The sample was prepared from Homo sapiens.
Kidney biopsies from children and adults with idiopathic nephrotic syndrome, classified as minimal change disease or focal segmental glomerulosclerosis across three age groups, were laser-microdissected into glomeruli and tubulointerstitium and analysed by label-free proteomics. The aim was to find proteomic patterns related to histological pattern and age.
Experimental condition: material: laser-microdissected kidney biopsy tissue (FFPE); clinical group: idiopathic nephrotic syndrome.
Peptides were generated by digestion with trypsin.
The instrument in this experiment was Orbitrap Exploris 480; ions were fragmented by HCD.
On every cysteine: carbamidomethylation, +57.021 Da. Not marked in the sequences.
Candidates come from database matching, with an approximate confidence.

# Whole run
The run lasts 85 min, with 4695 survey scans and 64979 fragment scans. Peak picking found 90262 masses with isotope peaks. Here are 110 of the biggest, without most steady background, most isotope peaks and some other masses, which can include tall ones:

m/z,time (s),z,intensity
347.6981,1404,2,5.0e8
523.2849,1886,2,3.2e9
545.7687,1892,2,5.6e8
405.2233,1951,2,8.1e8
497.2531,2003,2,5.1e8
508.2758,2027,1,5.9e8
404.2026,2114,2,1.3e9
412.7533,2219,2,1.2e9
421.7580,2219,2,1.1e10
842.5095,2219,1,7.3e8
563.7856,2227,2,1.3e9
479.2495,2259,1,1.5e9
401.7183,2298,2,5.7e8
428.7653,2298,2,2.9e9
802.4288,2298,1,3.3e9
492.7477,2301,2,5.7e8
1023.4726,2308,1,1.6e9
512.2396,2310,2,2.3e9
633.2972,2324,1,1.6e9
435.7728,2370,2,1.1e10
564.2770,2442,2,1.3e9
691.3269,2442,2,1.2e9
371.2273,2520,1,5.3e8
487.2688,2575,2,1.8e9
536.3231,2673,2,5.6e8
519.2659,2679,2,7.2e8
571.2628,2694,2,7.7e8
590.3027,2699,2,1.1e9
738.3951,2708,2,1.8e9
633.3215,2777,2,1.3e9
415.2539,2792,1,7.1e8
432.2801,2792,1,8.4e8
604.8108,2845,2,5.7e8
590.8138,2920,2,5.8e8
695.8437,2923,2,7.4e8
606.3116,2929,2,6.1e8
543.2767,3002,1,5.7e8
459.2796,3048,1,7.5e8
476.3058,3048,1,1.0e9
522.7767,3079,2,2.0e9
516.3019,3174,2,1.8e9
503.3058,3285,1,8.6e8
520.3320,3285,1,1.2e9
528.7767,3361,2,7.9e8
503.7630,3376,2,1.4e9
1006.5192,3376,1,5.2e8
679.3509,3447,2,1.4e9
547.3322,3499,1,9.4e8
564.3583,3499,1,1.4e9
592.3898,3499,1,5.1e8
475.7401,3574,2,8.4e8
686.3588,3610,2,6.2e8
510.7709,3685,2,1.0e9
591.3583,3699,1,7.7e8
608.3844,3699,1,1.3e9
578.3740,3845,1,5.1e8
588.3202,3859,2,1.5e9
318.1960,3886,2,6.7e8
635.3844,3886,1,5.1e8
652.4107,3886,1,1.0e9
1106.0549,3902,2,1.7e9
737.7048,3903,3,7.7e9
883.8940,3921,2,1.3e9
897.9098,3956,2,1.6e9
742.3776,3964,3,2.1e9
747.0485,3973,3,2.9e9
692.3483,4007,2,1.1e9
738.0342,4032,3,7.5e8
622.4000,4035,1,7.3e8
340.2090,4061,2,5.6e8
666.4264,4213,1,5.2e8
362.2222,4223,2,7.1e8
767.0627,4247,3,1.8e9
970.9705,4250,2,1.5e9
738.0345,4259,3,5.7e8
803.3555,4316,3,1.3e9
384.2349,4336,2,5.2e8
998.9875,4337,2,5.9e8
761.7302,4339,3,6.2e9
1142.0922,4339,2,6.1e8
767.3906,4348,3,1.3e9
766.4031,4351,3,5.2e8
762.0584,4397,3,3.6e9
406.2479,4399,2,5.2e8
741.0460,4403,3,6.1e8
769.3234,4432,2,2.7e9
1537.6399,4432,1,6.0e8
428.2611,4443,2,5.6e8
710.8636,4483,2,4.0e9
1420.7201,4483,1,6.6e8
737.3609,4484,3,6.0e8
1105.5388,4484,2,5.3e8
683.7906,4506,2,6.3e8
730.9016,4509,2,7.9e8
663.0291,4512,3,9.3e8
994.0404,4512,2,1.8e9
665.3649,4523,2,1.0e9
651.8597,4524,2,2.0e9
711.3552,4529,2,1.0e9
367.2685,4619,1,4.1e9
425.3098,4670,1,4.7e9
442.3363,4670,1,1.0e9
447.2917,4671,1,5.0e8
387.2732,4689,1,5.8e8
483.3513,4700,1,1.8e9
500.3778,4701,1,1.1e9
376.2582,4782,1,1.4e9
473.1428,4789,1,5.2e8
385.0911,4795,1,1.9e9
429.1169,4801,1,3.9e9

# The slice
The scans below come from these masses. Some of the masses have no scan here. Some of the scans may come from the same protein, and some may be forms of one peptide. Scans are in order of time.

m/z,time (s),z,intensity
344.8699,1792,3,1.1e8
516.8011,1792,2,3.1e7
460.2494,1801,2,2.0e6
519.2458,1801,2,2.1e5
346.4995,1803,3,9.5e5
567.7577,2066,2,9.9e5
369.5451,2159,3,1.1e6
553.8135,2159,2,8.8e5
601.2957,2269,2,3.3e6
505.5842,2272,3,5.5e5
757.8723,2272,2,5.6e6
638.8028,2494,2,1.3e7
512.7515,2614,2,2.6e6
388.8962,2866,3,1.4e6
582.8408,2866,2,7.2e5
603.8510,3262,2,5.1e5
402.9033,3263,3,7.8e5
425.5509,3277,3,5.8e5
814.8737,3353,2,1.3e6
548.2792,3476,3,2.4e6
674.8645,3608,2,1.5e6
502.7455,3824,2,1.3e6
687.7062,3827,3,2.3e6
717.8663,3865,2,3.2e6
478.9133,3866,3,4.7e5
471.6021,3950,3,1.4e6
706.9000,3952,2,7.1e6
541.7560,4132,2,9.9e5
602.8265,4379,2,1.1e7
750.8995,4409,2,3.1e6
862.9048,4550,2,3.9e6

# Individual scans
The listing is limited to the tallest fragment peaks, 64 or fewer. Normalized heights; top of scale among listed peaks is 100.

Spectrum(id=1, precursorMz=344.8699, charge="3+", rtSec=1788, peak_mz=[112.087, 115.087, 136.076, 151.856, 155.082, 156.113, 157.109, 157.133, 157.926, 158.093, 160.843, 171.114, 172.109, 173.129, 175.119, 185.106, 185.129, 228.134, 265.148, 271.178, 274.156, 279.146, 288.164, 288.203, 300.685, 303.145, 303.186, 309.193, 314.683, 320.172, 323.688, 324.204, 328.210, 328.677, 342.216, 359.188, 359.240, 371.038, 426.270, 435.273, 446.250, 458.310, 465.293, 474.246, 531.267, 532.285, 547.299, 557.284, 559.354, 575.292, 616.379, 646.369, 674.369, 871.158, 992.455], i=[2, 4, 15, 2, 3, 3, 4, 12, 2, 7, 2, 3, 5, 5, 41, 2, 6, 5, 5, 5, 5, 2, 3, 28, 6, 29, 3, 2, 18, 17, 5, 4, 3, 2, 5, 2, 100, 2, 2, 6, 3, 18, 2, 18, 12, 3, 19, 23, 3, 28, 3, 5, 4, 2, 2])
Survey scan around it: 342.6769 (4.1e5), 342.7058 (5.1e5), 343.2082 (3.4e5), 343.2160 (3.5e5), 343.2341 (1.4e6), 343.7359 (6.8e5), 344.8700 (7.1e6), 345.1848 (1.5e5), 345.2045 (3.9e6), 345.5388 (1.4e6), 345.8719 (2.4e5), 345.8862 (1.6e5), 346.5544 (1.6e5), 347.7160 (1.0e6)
Best hit: YRPGTVALR
Probability correct: 99%
Fragment assignments: 175.119 (y1+ +R); 288.203 (y2+ +L); 359.240 (y3+ +A); 458.310 (y4+ +V); 559.354 (y5+ +T); 616.379 (y6+ +G); 435.273 (y8++ +RP); 320.172 (b2+ +YR); 474.246 (b4+ +PG); 575.292 (b5+ +T); 674.369 (b6+ +V); 157.109 (y1-H2O+); 158.093 (y1-NH3+); 271.178 (y2-NH3+); 342.216 (y3-NH3+); 303.145 (b2-NH3+); 557.284 (b5-H2O+); 279.146 (b5-H2O++); 328.677 (b6-H2O++); 446.250 (a4+); 547.299 (a5+); 646.369 (a6+); 155.082 (internal PG); 157.133 (internal AL-CO); 171.114 (internal VA); 185.129 (internal AL); 112.087 (immonium R-NH3); 136.076 (immonium Y)

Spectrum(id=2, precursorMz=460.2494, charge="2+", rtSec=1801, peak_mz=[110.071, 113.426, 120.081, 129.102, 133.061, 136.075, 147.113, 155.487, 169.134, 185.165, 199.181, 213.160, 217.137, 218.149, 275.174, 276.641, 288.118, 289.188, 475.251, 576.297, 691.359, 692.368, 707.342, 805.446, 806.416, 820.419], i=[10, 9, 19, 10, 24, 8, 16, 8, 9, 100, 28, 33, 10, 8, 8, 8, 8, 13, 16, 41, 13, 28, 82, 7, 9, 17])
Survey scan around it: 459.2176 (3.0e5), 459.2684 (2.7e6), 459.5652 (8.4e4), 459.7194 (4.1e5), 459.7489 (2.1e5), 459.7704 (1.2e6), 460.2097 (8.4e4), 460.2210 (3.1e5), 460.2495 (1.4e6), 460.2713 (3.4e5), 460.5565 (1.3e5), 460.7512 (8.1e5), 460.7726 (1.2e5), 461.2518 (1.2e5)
Best hit: VLMTADAAK
Probability correct: 99%
Fragment assignments: 147.113 (y1+ +K); 218.149 (y2+ +A); 289.188 (y3+ +A); 475.251 (y5+ +AD); 576.297 (y6+ +T); 707.342 (y7+ +M); 820.419 (y8+ +L); 213.160 (b2+ +VL); 129.102 (y1-H2O+); 185.165 (a2+); 288.118 (internal TAD)

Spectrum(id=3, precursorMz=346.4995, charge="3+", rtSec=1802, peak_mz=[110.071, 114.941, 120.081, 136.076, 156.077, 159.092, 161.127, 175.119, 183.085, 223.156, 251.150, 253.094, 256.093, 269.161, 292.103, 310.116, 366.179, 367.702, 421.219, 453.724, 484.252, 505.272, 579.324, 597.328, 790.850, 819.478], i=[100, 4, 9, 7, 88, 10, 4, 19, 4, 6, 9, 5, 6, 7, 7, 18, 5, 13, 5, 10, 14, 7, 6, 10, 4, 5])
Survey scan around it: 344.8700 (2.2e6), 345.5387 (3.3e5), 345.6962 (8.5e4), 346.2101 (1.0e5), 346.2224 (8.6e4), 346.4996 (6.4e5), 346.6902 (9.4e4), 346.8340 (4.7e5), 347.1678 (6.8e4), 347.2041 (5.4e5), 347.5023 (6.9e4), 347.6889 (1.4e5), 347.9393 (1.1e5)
Best hit: MGDHLTNLH
Probability correct: 99%
Fragment assignments: 156.077 (y1+ +H); 269.161 (y2+ +L); 484.252 (y4+ +TN); 597.328 (y5+ +L); 367.702 (y6++ +H); 453.724 (y8++ +GD); 251.150 (y2-H2O+); 366.179 (y3-NH3+); 579.324 (y5-H2O+); 253.094 (internal DH); 310.116 (internal GDH); 110.071 (immonium H)

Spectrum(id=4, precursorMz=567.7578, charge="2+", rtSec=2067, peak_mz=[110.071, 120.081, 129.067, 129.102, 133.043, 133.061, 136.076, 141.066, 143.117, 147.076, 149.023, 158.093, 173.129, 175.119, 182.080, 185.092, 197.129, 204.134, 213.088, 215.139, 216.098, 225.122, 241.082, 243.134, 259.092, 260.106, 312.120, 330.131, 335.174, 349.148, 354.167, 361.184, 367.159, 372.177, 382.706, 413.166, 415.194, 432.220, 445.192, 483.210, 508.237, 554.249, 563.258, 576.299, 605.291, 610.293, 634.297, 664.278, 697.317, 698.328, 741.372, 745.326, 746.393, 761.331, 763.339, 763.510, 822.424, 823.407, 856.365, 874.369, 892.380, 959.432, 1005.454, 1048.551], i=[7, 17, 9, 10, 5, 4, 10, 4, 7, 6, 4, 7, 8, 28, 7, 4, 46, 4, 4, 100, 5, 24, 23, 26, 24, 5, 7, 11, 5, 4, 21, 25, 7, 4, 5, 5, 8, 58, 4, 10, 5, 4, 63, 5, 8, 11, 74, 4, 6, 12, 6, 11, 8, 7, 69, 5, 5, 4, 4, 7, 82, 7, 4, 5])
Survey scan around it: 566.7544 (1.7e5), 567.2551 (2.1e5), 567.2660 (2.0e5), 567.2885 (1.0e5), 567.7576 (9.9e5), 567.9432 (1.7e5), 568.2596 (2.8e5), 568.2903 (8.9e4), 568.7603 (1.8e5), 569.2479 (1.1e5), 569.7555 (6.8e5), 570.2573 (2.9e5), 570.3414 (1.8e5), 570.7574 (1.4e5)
Best hit: ELEEAMAGER
Probability correct: 99%
Fragment assignments: 175.119 (y1+ +R); 361.184 (y3+ +GE); 432.220 (y4+ +A); 563.258 (y5+ +M); 634.297 (y6+ +A); 763.339 (y7+ +E); 892.380 (y8+ +E); 1005.454 (y9+ +L); 243.134 (b2+ +EL); 372.177 (b3+ +E); 158.093 (y1-NH3+); 415.194 (y4-NH3+); 745.326 (y7-H2O+); 874.369 (y8-H2O+); 225.122 (b2-H2O+); 354.167 (b3-H2O+); 483.210 (b4-H2O+); 554.249 (b5-H2O+); 215.139 (a2+); 129.067 (internal AG); 241.082 (internal EE-H2O); 259.092 (internal EE); 260.106 (internal MAG); 312.120 (internal EEA-H2O); 330.131 (internal EEA)

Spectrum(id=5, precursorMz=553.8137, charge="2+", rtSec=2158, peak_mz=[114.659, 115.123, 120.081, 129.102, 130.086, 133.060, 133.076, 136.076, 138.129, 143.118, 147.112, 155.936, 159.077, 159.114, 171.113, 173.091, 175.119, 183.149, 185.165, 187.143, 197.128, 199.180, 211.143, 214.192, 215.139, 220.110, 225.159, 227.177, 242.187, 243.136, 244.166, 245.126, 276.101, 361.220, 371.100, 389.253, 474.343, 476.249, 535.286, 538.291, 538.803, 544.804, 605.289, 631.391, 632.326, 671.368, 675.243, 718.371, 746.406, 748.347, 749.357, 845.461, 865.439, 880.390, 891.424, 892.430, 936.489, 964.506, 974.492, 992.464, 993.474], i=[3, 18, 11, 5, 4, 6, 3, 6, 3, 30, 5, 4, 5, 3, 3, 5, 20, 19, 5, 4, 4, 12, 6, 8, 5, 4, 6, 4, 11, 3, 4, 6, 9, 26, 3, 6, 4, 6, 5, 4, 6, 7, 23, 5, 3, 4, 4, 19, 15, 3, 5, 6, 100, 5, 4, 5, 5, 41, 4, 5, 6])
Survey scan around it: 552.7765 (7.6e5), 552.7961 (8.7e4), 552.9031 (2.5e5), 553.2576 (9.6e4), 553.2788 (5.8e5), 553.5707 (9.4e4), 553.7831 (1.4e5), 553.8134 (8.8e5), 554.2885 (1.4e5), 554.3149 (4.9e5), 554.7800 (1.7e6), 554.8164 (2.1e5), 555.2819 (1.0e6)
Best hit: K(+14.02)VFIEDVSR
Probability correct: 90%
Fragment assignments: 175.119 (y1+ +R); 361.220 (y3+ +VS); 476.249 (y4+ +D); 605.289 (y5+ +E); 718.371 (y6+ +I); 865.439 (y7+ +F); 964.506 (y8+ +V); 242.187 (b2+ +K(+14.02)V); 389.253 (b3+ +F); 631.391 (b5+ +IE); 746.406 (b6+ +D); 845.461 (b7+ +V); 245.126 (y2-NH3+); 225.159 (b2-NH3+); 115.123 (a1+); 214.192 (a2+); 544.804 (parent-H2O++); 120.081 (immonium F)

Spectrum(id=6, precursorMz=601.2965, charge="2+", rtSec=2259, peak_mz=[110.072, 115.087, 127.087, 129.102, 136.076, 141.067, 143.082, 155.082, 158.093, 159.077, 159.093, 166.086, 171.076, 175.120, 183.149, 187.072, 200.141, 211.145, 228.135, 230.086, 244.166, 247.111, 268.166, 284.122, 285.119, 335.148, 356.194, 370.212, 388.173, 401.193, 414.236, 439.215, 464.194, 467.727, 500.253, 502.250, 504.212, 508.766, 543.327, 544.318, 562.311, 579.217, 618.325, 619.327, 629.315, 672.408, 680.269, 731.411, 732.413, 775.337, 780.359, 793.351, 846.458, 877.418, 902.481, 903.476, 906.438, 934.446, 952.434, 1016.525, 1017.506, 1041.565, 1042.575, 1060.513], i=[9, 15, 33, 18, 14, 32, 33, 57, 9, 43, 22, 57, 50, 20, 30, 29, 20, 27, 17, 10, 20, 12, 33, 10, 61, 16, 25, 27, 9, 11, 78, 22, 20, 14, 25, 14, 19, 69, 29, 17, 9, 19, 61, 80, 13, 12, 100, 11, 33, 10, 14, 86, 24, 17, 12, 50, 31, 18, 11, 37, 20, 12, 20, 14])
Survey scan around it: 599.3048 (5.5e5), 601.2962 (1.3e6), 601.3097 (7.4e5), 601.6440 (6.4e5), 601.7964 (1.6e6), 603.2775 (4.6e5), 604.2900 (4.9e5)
Best hit: unknown

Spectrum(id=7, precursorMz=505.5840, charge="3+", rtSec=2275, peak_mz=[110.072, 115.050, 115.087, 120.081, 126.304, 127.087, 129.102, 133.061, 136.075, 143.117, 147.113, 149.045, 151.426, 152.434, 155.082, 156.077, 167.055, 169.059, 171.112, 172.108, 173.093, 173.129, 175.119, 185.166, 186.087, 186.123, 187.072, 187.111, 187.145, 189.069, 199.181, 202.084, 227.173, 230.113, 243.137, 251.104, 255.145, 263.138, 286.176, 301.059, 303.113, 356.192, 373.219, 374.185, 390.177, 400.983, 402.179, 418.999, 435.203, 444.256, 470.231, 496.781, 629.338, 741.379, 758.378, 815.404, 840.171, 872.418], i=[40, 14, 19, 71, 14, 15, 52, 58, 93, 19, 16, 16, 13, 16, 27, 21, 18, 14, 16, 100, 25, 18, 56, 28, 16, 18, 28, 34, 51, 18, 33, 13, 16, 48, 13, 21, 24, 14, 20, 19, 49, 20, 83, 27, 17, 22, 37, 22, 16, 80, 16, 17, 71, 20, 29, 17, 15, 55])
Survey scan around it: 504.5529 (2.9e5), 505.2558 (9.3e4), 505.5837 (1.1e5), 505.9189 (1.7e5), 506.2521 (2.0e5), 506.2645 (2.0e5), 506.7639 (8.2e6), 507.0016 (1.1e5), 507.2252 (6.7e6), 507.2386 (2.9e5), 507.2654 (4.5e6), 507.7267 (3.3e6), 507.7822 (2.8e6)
Best hit: MGNVLQGGEGQAPTR
Probability correct: 99%
Fragment assignments: 175.119 (y1+ +R); 373.219 (y3+ +PT); 187.111 (y3++); 444.256 (y4+ +A); 629.338 (y6+ +GQ); 758.378 (y7+ +E); 815.404 (y8+ +G); 872.418 (y9+ +G); 189.069 (b2+ +MG); 303.113 (b3+ +N); 402.179 (b4+ +V); 356.192 (y3-NH3+); 374.185 (a4+)

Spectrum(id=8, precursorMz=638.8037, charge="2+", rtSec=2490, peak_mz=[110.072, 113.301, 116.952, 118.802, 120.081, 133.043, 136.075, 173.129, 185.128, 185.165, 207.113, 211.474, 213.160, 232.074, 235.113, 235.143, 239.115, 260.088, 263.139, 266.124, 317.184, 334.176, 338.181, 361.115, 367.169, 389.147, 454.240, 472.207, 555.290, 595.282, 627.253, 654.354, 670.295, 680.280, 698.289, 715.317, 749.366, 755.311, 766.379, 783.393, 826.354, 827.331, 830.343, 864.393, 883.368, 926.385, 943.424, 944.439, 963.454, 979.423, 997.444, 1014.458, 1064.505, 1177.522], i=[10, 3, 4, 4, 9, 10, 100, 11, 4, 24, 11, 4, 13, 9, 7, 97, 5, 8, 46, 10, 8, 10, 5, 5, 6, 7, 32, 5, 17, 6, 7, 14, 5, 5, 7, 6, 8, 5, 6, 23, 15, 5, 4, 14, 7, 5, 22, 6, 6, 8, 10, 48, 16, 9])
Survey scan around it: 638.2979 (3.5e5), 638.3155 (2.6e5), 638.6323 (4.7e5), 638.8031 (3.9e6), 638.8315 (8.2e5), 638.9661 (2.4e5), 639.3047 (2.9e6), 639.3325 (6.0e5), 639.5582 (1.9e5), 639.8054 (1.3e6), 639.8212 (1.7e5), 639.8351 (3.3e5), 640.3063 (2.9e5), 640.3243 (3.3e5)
Best hit: VYACEVTHQGL
Probability correct: 99%
Fragment assignments: 317.184 (y3+ +QGL); 454.240 (y4+ +H); 555.290 (y5+ +T); 654.354 (y6+ +V); 783.393 (y7+ +E); 943.424 (y8+ +C); 1014.458 (y9+ +A); 1177.522 (y10+ +Y); 263.139 (b2+ +VY); 334.176 (b3+ +A); 766.379 (y7-NH3+); 997.444 (y9-NH3+); 235.143 (a2+); 232.074 (internal AC); 239.115 (internal TH); 266.124 (internal HQ); 338.181 (internal VTH); 361.115 (internal ACE); 367.169 (internal THQ); 389.147 (internal CEV); 110.072 (immonium H); 133.043 (immonium C(cam)); 136.075 (immonium Y)

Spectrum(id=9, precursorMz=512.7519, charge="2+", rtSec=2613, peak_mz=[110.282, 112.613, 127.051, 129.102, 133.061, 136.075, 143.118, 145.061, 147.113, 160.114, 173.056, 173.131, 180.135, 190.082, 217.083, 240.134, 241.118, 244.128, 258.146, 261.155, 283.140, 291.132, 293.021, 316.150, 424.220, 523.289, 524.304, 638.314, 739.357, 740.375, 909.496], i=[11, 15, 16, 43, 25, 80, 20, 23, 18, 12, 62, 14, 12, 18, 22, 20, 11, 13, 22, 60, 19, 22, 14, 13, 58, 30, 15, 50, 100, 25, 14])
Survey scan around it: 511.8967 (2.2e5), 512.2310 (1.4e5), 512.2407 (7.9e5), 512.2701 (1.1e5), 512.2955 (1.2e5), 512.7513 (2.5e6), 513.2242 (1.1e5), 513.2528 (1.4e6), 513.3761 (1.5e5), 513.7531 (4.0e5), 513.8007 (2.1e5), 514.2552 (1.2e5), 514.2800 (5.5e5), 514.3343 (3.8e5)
Best hit: DGLTDVYNK
Probability correct: 99%
Fragment assignments: 147.113 (y1+ +K); 261.155 (y2+ +N); 424.220 (y3+ +Y); 523.289 (y4+ +V); 638.314 (y5+ +D); 739.357 (y6+ +T); 173.056 (b2+ +DG); 129.102 (y1-H2O+); 244.128 (y2-NH3+); 145.061 (a2+); 258.146 (a3+); 217.083 (internal TD); 316.150 (internal TDV); 136.075 (immonium Y)

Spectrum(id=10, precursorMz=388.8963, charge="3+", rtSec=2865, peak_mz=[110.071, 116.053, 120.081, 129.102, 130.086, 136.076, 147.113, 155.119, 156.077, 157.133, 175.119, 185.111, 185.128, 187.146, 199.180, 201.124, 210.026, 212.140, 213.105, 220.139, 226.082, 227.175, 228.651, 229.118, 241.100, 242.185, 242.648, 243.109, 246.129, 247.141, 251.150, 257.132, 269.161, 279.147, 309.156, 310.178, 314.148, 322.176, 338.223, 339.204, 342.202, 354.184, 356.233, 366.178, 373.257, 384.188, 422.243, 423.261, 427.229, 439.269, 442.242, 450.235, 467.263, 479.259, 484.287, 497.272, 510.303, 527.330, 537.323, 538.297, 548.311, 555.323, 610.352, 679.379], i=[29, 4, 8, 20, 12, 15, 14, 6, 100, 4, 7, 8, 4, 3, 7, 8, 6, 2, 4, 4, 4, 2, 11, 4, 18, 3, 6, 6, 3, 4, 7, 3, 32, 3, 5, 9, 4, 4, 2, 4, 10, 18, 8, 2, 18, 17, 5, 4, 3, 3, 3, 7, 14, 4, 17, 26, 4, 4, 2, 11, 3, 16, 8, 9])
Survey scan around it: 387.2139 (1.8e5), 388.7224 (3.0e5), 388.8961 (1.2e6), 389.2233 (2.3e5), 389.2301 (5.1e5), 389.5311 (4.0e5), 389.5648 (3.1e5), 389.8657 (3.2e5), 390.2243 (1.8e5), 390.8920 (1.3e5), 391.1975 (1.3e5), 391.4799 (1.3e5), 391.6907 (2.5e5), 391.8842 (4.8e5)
Best hit: KLNQALLDLH
Probability correct: 99%
Fragment assignments: 156.077 (y1+ +H); 269.161 (y2+ +L); 384.188 (y3+ +D); 497.272 (y4+ +L); 610.352 (y5+ +L); 242.185 (b2+ +KL); 356.233 (b3+ +N); 484.287 (b4+ +Q); 242.648 (b4++); 555.323 (b5+ +A); 251.150 (y2-H2O+); 366.178 (y3-H2O+); 479.259 (y4-H2O+); 339.204 (b3-NH3+); 467.263 (b4-NH3+); 538.297 (b5-NH3+); 527.330 (a5+); 157.133 (internal AL-CO); 185.128 (internal AL); 199.180 (internal LL-CO); 201.124 (internal LD-CO); 227.175 (internal LL); 229.118 (internal LD); 243.109 (internal NQ); 314.148 (internal NQA); 342.202 (internal LLD); 427.229 (internal LNQA); 110.071 (immonium H)

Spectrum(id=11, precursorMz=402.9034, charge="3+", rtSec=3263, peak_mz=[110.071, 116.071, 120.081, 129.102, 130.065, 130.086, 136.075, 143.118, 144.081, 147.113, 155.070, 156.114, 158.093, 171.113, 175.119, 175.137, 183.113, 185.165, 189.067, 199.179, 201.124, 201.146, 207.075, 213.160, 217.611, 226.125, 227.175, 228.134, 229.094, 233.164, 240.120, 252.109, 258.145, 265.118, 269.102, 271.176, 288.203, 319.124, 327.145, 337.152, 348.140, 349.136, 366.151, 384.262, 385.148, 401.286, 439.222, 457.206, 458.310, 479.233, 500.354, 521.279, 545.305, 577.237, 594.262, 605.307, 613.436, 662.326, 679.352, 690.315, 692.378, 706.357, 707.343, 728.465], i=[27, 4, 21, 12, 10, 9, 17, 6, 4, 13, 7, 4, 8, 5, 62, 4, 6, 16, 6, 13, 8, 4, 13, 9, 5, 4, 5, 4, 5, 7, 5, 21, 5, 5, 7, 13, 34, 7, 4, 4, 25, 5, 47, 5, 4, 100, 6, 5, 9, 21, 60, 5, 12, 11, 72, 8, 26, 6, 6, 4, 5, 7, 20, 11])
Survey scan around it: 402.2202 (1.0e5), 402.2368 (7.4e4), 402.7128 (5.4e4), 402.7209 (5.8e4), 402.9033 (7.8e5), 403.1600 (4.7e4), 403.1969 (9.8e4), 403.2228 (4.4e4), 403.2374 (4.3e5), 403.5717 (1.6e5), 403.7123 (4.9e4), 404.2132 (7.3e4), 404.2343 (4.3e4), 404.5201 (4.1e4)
Best hit: HNNLDLVIIR
Probability correct: 99%
Fragment assignments: 175.119 (y1+ +R); 288.203 (y2+ +I); 401.286 (y3+ +I); 201.146 (y3++); 500.354 (y4+ +V); 613.436 (y5+ +L); 728.465 (y6+ +D); 252.109 (b2+ +HN); 366.151 (b3+ +N); 479.233 (b4+ +L); 240.120 (b4++); 594.262 (b5+ +D); 707.343 (b6+ +L); 158.093 (y1-NH3+); 271.176 (y2-NH3+); 384.262 (y3-NH3+); 348.140 (b3-H2O+); 577.237 (b5-NH3+); 690.315 (b6-NH3+); 679.352 (a6+); 185.165 (internal LV-CO); 199.179 (internal II-CO); 213.160 (internal LV); 227.175 (internal II); 228.134 (internal NL); 229.094 (internal NN); 457.206 (internal NNLD); 110.071 (immonium H)

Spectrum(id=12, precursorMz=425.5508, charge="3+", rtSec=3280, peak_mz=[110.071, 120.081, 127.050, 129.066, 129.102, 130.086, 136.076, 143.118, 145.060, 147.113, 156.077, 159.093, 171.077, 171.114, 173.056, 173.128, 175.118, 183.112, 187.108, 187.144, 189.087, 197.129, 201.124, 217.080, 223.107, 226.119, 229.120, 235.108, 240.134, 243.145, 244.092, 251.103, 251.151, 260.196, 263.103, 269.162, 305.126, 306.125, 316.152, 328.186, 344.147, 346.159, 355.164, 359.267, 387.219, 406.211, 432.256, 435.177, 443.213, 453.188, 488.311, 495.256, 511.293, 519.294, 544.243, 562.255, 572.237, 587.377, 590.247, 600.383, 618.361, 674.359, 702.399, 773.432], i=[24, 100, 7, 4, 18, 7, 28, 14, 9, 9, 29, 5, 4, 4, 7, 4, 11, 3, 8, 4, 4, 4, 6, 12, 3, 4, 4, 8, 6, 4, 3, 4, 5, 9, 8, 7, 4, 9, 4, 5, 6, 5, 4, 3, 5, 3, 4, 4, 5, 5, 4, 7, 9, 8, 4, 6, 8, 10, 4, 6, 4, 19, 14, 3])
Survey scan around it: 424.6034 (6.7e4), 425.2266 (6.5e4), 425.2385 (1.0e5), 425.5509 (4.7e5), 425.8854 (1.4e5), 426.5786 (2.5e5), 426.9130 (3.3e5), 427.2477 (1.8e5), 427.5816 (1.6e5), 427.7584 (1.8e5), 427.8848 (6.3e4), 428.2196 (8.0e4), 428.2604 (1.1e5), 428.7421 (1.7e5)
Relative to scan 9, the neutral mass is about 250.14 Da heavier. Shared peaks include that scan's b2+. Shifted by that mass: scan 9's y3+ to 674.359 (y5+ here), y4+ to 773.432 (y6+ here).
Best hit: DGLTDVYNKIH
Probability correct: 99%
Fragment assignments: 156.077 (y1+ +H); 269.162 (y2+ +I); 674.359 (y5+ +YNK); 773.432 (y6+ +V); 387.219 (y6++); 495.256 (y8++ +TD); 173.056 (b2+ +DG); 251.151 (y2-H2O+); 145.060 (a2+); 316.152 (internal TDV); 406.211 (internal YNK); 519.294 (internal YNKI); 110.071 (immonium H); 136.076 (immonium Y)

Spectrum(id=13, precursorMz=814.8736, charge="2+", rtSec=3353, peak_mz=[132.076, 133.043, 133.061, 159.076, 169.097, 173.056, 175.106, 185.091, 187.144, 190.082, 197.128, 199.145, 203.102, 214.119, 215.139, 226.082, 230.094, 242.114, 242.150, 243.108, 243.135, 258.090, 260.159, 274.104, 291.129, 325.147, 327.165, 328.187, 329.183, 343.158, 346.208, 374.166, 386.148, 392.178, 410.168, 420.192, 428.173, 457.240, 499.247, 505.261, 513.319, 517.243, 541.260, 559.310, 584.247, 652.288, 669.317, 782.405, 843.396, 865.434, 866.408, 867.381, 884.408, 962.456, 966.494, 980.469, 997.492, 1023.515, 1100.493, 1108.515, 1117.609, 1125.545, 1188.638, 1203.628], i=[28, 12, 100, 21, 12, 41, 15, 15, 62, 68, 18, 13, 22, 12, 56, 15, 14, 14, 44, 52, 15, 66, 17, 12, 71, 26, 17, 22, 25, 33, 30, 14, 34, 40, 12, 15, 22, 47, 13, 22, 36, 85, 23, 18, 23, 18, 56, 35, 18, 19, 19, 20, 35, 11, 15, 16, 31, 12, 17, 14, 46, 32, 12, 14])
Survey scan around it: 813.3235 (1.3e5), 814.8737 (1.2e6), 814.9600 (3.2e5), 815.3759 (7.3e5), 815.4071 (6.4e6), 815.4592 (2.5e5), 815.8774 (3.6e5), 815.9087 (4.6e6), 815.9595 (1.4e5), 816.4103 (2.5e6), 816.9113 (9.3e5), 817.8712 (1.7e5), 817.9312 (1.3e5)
Best hit: EVNVSPCPTQPCQL
Probability correct: 90%
Fragment assignments: 260.159 (y2+ +QL); 420.192 (y3+ +C); 517.243 (y4+ +P); 843.396 (y7+ +PTQ); 1100.493 (y9+ +PC); 343.158 (b3+ +EVN); 242.150 (y2-H2O+); 243.135 (y2-NH3+); 325.147 (b3-H2O+); 133.043 (immonium C(cam))

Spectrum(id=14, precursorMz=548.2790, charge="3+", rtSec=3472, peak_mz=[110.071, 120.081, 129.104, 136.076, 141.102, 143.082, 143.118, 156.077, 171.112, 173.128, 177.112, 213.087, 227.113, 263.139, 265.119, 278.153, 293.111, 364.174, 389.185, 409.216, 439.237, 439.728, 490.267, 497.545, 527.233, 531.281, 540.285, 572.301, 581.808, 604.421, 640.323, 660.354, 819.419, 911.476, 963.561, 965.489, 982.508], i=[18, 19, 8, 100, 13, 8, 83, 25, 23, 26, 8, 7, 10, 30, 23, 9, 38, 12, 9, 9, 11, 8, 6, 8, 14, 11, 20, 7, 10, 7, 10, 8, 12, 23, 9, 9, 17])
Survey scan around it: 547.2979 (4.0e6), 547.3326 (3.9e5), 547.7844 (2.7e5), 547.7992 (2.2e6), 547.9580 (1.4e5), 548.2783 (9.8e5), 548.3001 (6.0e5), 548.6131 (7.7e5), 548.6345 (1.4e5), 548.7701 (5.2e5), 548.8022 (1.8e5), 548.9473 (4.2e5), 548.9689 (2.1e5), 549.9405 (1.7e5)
Best hit: GIYETPAGTILYHAH
Probability correct: 99%
Fragment assignments: 156.077 (y1+ +H); 227.113 (y2+ +A); 364.174 (y3+ +H); 527.233 (y4+ +Y); 640.323 (y5+ +L); 911.476 (y8+ +GTI); 982.508 (y9+ +A); 540.285 (y10++ +P); 171.112 (b2+ +GI); 531.281 (y10-H2O++); 581.808 (y11-H2O++); 143.118 (a2+); 265.119 (internal YE-CO); 293.111 (internal YE); 110.071 (immonium H); 136.076 (immonium Y)

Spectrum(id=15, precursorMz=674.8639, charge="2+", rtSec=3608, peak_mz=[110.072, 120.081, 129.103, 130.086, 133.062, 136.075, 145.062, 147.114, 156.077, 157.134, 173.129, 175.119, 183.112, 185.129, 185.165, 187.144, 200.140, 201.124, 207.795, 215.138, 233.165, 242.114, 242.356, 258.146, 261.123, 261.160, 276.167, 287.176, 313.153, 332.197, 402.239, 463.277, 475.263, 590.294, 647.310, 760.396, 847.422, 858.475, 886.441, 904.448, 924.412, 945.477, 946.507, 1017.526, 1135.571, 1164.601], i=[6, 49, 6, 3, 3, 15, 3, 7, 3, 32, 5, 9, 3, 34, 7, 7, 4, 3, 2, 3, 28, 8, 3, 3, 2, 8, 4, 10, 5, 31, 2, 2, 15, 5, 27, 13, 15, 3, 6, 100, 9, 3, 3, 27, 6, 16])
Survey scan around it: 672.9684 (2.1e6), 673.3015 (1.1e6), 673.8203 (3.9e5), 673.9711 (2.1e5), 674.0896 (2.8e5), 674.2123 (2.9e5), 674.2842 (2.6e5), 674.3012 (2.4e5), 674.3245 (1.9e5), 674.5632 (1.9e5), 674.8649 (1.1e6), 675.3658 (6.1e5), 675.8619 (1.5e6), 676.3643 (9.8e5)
Best hit: AIFIGSLGDQATR
Probability correct: 99%
Fragment assignments: 175.119 (y1+ +R); 276.167 (y2+ +T); 475.263 (y4+ +QA); 590.294 (y5+ +D); 647.310 (y6+ +G); 760.396 (y7+ +L); 847.422 (y8+ +S); 904.448 (y9+ +G); 1017.526 (y10+ +I); 1164.601 (y11+ +F); 185.129 (b2+ +AI); 332.197 (b3+ +F); 886.441 (y9-H2O+); 157.134 (a2+); 145.062 (internal GS); 173.129 (internal SL-CO); 183.112 (internal SL-H2O); 201.124 (internal SL); 233.165 (internal IF-CO); 258.146 (internal IGS); 261.160 (internal IF); 120.081 (immonium F)

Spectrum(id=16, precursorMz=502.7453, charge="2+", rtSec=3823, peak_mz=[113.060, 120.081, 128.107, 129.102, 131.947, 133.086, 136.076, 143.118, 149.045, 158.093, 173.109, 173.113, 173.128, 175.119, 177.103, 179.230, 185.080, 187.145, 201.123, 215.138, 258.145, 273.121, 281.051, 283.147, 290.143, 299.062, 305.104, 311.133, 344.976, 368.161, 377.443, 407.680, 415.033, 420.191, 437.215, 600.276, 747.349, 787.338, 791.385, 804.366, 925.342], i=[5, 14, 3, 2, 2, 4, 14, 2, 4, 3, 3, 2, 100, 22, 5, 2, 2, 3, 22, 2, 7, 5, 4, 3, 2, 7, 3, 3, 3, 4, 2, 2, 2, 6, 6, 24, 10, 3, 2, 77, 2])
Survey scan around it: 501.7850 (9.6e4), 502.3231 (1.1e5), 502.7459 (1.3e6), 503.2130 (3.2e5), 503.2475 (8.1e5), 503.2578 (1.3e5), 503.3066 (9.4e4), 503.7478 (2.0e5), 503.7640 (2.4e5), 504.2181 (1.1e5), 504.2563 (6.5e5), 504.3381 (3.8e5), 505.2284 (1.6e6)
Best hit: SLGFYFDR
Probability correct: 99%
Fragment assignments: 175.119 (y1+ +R); 290.143 (y2+ +D); 437.215 (y3+ +F); 600.276 (y4+ +Y); 747.349 (y5+ +F); 804.366 (y6+ +G); 201.123 (b2+ +SL); 258.145 (b3+ +G); 158.093 (y1-NH3+); 273.121 (y2-NH3+); 420.191 (y3-NH3+); 787.338 (y6-NH3+); 173.128 (a2+); 368.161 (internal GFY); 120.081 (immonium F); 136.076 (immonium Y)

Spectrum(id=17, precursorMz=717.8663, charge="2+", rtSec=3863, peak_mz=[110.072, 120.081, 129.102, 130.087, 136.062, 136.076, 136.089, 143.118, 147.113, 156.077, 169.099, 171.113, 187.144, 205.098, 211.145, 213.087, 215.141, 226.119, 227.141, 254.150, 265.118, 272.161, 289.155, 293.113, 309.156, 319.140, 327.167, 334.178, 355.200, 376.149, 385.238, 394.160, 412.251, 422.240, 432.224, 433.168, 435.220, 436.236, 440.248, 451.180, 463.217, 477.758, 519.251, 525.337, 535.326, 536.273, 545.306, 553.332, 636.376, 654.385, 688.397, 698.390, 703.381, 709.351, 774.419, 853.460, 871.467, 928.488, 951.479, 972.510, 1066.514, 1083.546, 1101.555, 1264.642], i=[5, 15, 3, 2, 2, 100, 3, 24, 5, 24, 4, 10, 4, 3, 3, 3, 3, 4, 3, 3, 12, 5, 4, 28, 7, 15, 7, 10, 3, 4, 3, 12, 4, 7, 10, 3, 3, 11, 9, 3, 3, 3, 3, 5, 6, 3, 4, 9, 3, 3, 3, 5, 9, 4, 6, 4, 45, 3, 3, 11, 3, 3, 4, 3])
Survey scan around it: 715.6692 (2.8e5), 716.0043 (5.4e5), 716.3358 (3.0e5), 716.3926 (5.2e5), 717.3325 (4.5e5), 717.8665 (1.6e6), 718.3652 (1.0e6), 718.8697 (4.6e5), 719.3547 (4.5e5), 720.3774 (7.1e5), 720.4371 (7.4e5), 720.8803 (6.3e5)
Compared with scan 14, this peptide measures about 208.10 Da lighter. Shared peaks include that scan's b2+ and y1+. Moved by the same mass, divided by the ion's charge: that scan's y4+ to 319.140 (y2+ here), y5+ to 432.224 (y3+ here), y8+ to 703.381 (y6+ here), y9+ to 774.419 (y7+ here), y10++ to 436.236 (y8++ here).
Best hit: GIYETPAGTILYH
Probability correct: 99%
Fragment assignments: 156.077 (y1+ +H); 319.140 (y2+ +Y); 432.224 (y3+ +L); 545.306 (y4+ +I); 703.381 (y6+ +GT); 774.419 (y7+ +A); 871.467 (y8+ +P); 436.236 (y8++); 972.510 (y9+ +T); 1101.555 (y10+ +E); 171.113 (b2+ +GI); 334.178 (b3+ +Y); 463.217 (b4+ +E); 853.460 (y8-H2O+); 477.758 (y9-H2O++); 1083.546 (y10-H2O+); 143.118 (a2+); 709.351 (parent-NH3++); 169.099 (internal PA); 187.144 (internal TI-CO); 215.141 (internal TI); 226.119 (internal PAG); 254.150 (internal GTI-H2O); 265.118 (internal YE-CO); 272.161 (internal GTI); 293.113 (internal YE); 327.167 (internal TPAG); 376.149 (internal YET-H2O); 394.160 (internal YET); 440.248 (internal PAGTI); 553.332 (internal PAGTIL); 110.072 (immonium H); 136.076 (immonium Y)

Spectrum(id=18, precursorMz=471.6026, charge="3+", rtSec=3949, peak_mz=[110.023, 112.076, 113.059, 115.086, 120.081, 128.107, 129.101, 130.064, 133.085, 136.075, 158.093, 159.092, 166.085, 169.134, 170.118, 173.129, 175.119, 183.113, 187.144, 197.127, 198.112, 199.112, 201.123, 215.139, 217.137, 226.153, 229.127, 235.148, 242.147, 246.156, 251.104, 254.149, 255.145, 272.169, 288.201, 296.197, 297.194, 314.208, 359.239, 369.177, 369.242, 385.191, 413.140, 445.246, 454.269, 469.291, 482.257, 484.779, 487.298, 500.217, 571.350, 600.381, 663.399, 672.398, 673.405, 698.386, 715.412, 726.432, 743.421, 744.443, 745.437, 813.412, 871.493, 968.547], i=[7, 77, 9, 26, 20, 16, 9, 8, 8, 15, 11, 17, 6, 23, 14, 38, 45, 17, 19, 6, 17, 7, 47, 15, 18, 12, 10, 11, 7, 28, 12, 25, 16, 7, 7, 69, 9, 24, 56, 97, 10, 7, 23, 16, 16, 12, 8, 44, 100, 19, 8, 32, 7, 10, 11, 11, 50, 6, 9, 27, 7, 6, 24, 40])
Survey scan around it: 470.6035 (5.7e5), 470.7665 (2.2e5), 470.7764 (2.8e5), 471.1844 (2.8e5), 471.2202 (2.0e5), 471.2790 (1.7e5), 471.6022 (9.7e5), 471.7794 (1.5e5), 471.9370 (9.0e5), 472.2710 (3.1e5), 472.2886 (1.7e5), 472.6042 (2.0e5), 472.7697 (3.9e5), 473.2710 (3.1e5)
Best hit: VTIMPK(+27.99)DIQLAR
Probability correct: 90%
Fragment assignments: 175.119 (y1+ +R); 246.156 (y2+ +A); 359.239 (y3+ +L); 487.298 (y4+ +Q); 600.381 (y5+ +I); 715.412 (y6+ +D); 871.493 (y7+ +K(+27.99)); 968.547 (y8+ +P); 484.779 (y8++); 201.123 (b2+ +VT); 314.208 (b3+ +I); 445.246 (b4+ +M); 698.386 (b6+ +PK(+27.99)); 813.412 (b7+ +D); 158.093 (y1-NH3+); 229.127 (y2-NH3+); 469.291 (y4-H2O+); 183.113 (b2-H2O+); 296.197 (b3-H2O+); 173.129 (a2+); 187.144 (internal TI-CO); 197.127 (internal TI-H2O); 215.139 (internal TI); 226.153 (internal PK(+27.99)-CO); 242.147 (internal IQ); 254.149 (internal PK(+27.99)); 369.177 (internal PK(+27.99)D); 385.191 (internal MPK(+27.99)); 482.257 (internal PK(+27.99)DI); 500.217 (internal MPK(+27.99)D)

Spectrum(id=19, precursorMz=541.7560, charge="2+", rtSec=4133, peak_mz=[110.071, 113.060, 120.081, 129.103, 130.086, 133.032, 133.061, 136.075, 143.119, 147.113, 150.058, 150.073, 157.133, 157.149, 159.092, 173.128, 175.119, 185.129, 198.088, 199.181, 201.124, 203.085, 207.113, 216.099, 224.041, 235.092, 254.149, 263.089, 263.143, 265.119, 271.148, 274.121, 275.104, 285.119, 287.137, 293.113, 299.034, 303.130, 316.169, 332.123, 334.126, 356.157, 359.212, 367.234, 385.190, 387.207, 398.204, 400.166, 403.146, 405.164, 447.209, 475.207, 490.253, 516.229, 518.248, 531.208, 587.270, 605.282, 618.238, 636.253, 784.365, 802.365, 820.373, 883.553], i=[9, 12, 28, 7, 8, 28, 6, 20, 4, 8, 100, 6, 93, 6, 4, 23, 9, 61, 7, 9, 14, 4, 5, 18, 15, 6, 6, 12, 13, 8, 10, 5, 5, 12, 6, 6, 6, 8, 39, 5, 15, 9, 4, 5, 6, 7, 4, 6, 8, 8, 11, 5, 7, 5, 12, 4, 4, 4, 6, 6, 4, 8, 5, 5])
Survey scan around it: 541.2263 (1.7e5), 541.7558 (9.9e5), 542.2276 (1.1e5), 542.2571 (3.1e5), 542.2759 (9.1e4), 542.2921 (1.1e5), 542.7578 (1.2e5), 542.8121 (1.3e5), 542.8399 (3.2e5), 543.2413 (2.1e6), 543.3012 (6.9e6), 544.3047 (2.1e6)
Best hit: AIMMASQSLM
Probability correct: 99%
Fragment assignments: 150.058 (y1+ +M); 263.143 (y2+ +L); 185.129 (b2+ +AI); 316.169 (b3+ +M); 447.209 (b4+ +M); 518.248 (b5+ +A); 605.282 (b6+ +S); 820.373 (b8+ +QS); 587.270 (b6-H2O+); 802.365 (b8-H2O+); 157.133 (a2+); 490.253 (a5+); 173.128 (internal SL-CO); 198.088 (internal SQ-H2O); 201.124 (internal SL); 203.085 (internal MA); 216.099 (internal SQ); 235.092 (internal MM-CO); 263.089 (internal MM); 285.119 (internal SQS-H2O); 287.137 (internal ASQ); 303.130 (internal SQS); 334.126 (internal MMA)

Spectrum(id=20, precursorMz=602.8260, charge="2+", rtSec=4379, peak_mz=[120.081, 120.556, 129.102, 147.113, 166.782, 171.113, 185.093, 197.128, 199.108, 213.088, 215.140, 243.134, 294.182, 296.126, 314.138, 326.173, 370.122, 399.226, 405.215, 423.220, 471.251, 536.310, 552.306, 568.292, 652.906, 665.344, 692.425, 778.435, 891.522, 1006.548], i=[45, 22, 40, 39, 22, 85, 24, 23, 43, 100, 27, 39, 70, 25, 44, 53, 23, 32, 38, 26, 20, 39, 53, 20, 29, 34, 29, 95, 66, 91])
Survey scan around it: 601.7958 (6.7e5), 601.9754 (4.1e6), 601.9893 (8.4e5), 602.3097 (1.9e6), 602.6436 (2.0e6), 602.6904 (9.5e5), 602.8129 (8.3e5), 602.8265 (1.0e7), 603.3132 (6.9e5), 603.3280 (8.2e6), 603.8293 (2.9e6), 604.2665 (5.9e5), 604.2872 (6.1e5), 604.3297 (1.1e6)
Best hit: TPDILEIEFK
Probability correct: 99%
Fragment assignments: 147.113 (y1+ +K); 294.182 (y2+ +F); 423.220 (y3+ +E); 536.310 (y4+ +I); 778.435 (y6+ +LE); 891.522 (y7+ +I); 1006.548 (y8+ +D); 552.306 (y9++ +P); 199.108 (b2+ +TP); 314.138 (b3+ +D); 129.102 (y1-H2O+); 405.215 (y3-H2O+); 296.126 (b3-H2O+); 171.113 (a2+); 185.093 (internal PD-CO); 213.088 (internal PD); 215.140 (internal LE-CO); 243.134 (internal LE); 326.173 (internal PDI); 120.081 (immonium F)

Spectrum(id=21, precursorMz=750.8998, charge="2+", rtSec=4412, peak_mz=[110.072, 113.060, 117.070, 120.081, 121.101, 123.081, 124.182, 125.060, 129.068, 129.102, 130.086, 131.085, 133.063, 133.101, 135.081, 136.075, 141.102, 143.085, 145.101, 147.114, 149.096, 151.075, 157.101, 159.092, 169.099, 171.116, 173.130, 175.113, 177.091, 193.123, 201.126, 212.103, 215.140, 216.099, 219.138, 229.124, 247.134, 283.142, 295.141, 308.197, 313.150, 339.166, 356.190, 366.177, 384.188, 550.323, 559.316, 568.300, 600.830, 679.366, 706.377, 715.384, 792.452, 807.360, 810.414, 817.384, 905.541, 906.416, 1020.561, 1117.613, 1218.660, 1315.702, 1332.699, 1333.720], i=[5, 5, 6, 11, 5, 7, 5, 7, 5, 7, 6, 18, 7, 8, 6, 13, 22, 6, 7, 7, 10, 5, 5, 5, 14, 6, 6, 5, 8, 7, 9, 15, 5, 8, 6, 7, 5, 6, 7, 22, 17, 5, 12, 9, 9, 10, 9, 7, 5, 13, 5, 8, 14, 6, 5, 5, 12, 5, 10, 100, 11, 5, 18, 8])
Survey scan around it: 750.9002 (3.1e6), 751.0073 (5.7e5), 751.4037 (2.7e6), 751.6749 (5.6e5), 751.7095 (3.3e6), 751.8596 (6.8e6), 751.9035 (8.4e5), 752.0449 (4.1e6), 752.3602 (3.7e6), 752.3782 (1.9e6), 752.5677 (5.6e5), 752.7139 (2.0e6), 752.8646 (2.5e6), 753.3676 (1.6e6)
Best hit: APNTPDILEIE(+14.02)FK
Probability correct: 30%
Fragment assignments: 147.114 (y1+ +K); 550.323 (y4+ +IE(+14.02)F); 679.366 (y5+ +E); 792.452 (y6+ +L); 905.541 (y7+ +I); 1020.561 (y8+ +D); 1117.613 (y9+ +P); 559.316 (y9++); 1218.660 (y10+ +T); 1332.699 (y11+ +N); 715.384 (y12++ +P); 169.099 (b2+ +AP); 283.142 (b3+ +N); 384.188 (b4+ +T); 129.102 (y1-H2O+); 130.086 (y1-NH3+); 600.830 (y10-H2O++); 706.377 (y12-H2O++); 366.177 (b4-H2O+); 141.102 (a2+); 212.103 (internal PN); 216.099 (internal NT); 295.141 (internal PNT-H2O); 313.150 (internal PNT); 568.300 (internal PDILE); 120.081 (immonium F)

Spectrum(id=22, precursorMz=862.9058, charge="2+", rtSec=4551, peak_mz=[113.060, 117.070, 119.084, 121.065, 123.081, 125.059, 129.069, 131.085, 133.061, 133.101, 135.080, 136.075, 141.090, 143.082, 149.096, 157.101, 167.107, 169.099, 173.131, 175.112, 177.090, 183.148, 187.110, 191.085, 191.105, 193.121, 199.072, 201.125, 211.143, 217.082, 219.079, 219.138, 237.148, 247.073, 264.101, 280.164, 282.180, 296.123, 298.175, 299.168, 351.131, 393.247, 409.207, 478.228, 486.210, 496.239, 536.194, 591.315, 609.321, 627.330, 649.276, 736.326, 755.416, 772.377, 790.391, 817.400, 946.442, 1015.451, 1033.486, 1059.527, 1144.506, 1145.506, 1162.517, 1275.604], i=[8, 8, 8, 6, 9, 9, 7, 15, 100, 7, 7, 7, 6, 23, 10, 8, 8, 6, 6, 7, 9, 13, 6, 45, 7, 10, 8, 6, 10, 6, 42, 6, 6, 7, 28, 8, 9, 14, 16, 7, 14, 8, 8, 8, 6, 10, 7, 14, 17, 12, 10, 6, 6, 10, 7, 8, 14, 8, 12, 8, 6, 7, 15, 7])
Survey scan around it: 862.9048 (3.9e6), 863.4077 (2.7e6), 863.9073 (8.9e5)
Best hit: ESPLSLYNEELVSMN
Probability correct: 99%
Fragment assignments: 133.061 (y1+ +N); 264.101 (y2+ +M); 351.131 (y3+ +S); 217.082 (b2+ +ES); 627.330 (b6+); 790.391 (b7+ +Y); 1033.486 (b9+ +NE); 1162.517 (b10+ +E); 1275.604 (b11+ +L); 247.073 (y2-NH3+); 199.072 (b2-H2O+); 296.123 (b3-H2O+); 409.207 (b4-H2O+); 496.239 (b5-H2O+); 609.321 (b6-H2O+); 772.377 (b7-H2O+); 1144.506 (b10-H2O+); 1145.506 (b10-NH3+); 280.164 (internal SPL-H2O); 298.175 (internal SPL); 478.228 (internal SLYN); 536.194 (internal YNEE); 136.075 (immonium Y)

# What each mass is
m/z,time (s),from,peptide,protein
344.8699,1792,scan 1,YRPGTVALR,H3-3A (or a close relative)
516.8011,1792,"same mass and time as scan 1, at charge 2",YRPGTVALR,H3-3A (or a close relative)
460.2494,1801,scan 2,VLMTADAAK,ACAT1
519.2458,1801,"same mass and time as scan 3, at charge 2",MGDHLTNLH,FTL
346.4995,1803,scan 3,MGDHLTNLH,FTL
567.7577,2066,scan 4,ELEEAMAGER,LMNB2
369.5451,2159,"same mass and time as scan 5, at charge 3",K(+14.02)VFIEDVSR,ASS1
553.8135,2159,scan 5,K(+14.02)VFIEDVSR,ASS1
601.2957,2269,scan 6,unassigned,-
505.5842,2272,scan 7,MGNVLQGGEGQAPTR,ACAT1
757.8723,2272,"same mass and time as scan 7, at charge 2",MGNVLQGGEGQAPTR,ACAT1
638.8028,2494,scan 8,VYACEVTHQGL,Immunoglobulin kappa light chain (P0DOX7) (or a close relative)
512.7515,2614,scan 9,DGLTDVYNK,ACAT1
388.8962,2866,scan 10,KLNQALLDLH,FTL
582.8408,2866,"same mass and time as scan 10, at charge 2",KLNQALLDLH,FTL
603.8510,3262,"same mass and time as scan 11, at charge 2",HNNLDLVIIR,IDH3B
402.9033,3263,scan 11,HNNLDLVIIR,IDH3B
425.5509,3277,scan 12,DGLTDVYNKIH,ACAT1
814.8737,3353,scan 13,EVNVSPCPTQPCQL,NPC2
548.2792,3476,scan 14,GIYETPAGTILYHAH,ASS1
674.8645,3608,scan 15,AIFIGSLGDQATR,VWA8
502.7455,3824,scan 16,SLGFYFDR,FTL
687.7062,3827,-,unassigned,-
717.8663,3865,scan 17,GIYETPAGTILYH,ASS1
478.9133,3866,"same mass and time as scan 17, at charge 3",GIYETPAGTILYH,ASS1
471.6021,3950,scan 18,VTIMPK(+27.99)DIQLAR,H3-3A (or a close relative)
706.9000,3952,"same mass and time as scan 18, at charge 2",VTIMPK(+27.99)DIQLAR,H3-3A (or a close relative)
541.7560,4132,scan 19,AIMMASQSLM,ACAT1
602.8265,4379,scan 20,TPDILEIEFK,ASS1
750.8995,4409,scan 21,APNTPDILEIE(+14.02)FK (only a guess),"ASS1, if the peptide is right"
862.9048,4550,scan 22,ESPLSLYNEELVSMN,ASS1

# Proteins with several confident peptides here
- Scans 1 and 18: 2 peptides of Histone H3.3 (H3-3A, P84243). These scans cover residues 42-50 and 118-129 of its 136 residues. Each could also come from a close relative.
- Scans 2, 7, 9, 12 and 19: 5 peptides of Acetyl-CoA acetyltransferase, mitochondrial (ACAT1, P24752). These scans cover residues 91-105, 132-141, 182-192 and 294-302 of its 427 residues.
- Scans 3, 10 and 16: 3 peptides of Ferritin light chain (FTL, P02792). These scans cover residues 33-40, 106-115 and 145-153 of its 175 residues.
- Scans 5, 14, 17, 20 and 22: 5 peptides of Argininosuccinate synthase (ASS1, P00966). These scans cover residues 58-66, 219-228, 280-294 and 364-378 of its 412 residues. Scan 21 may belong here too.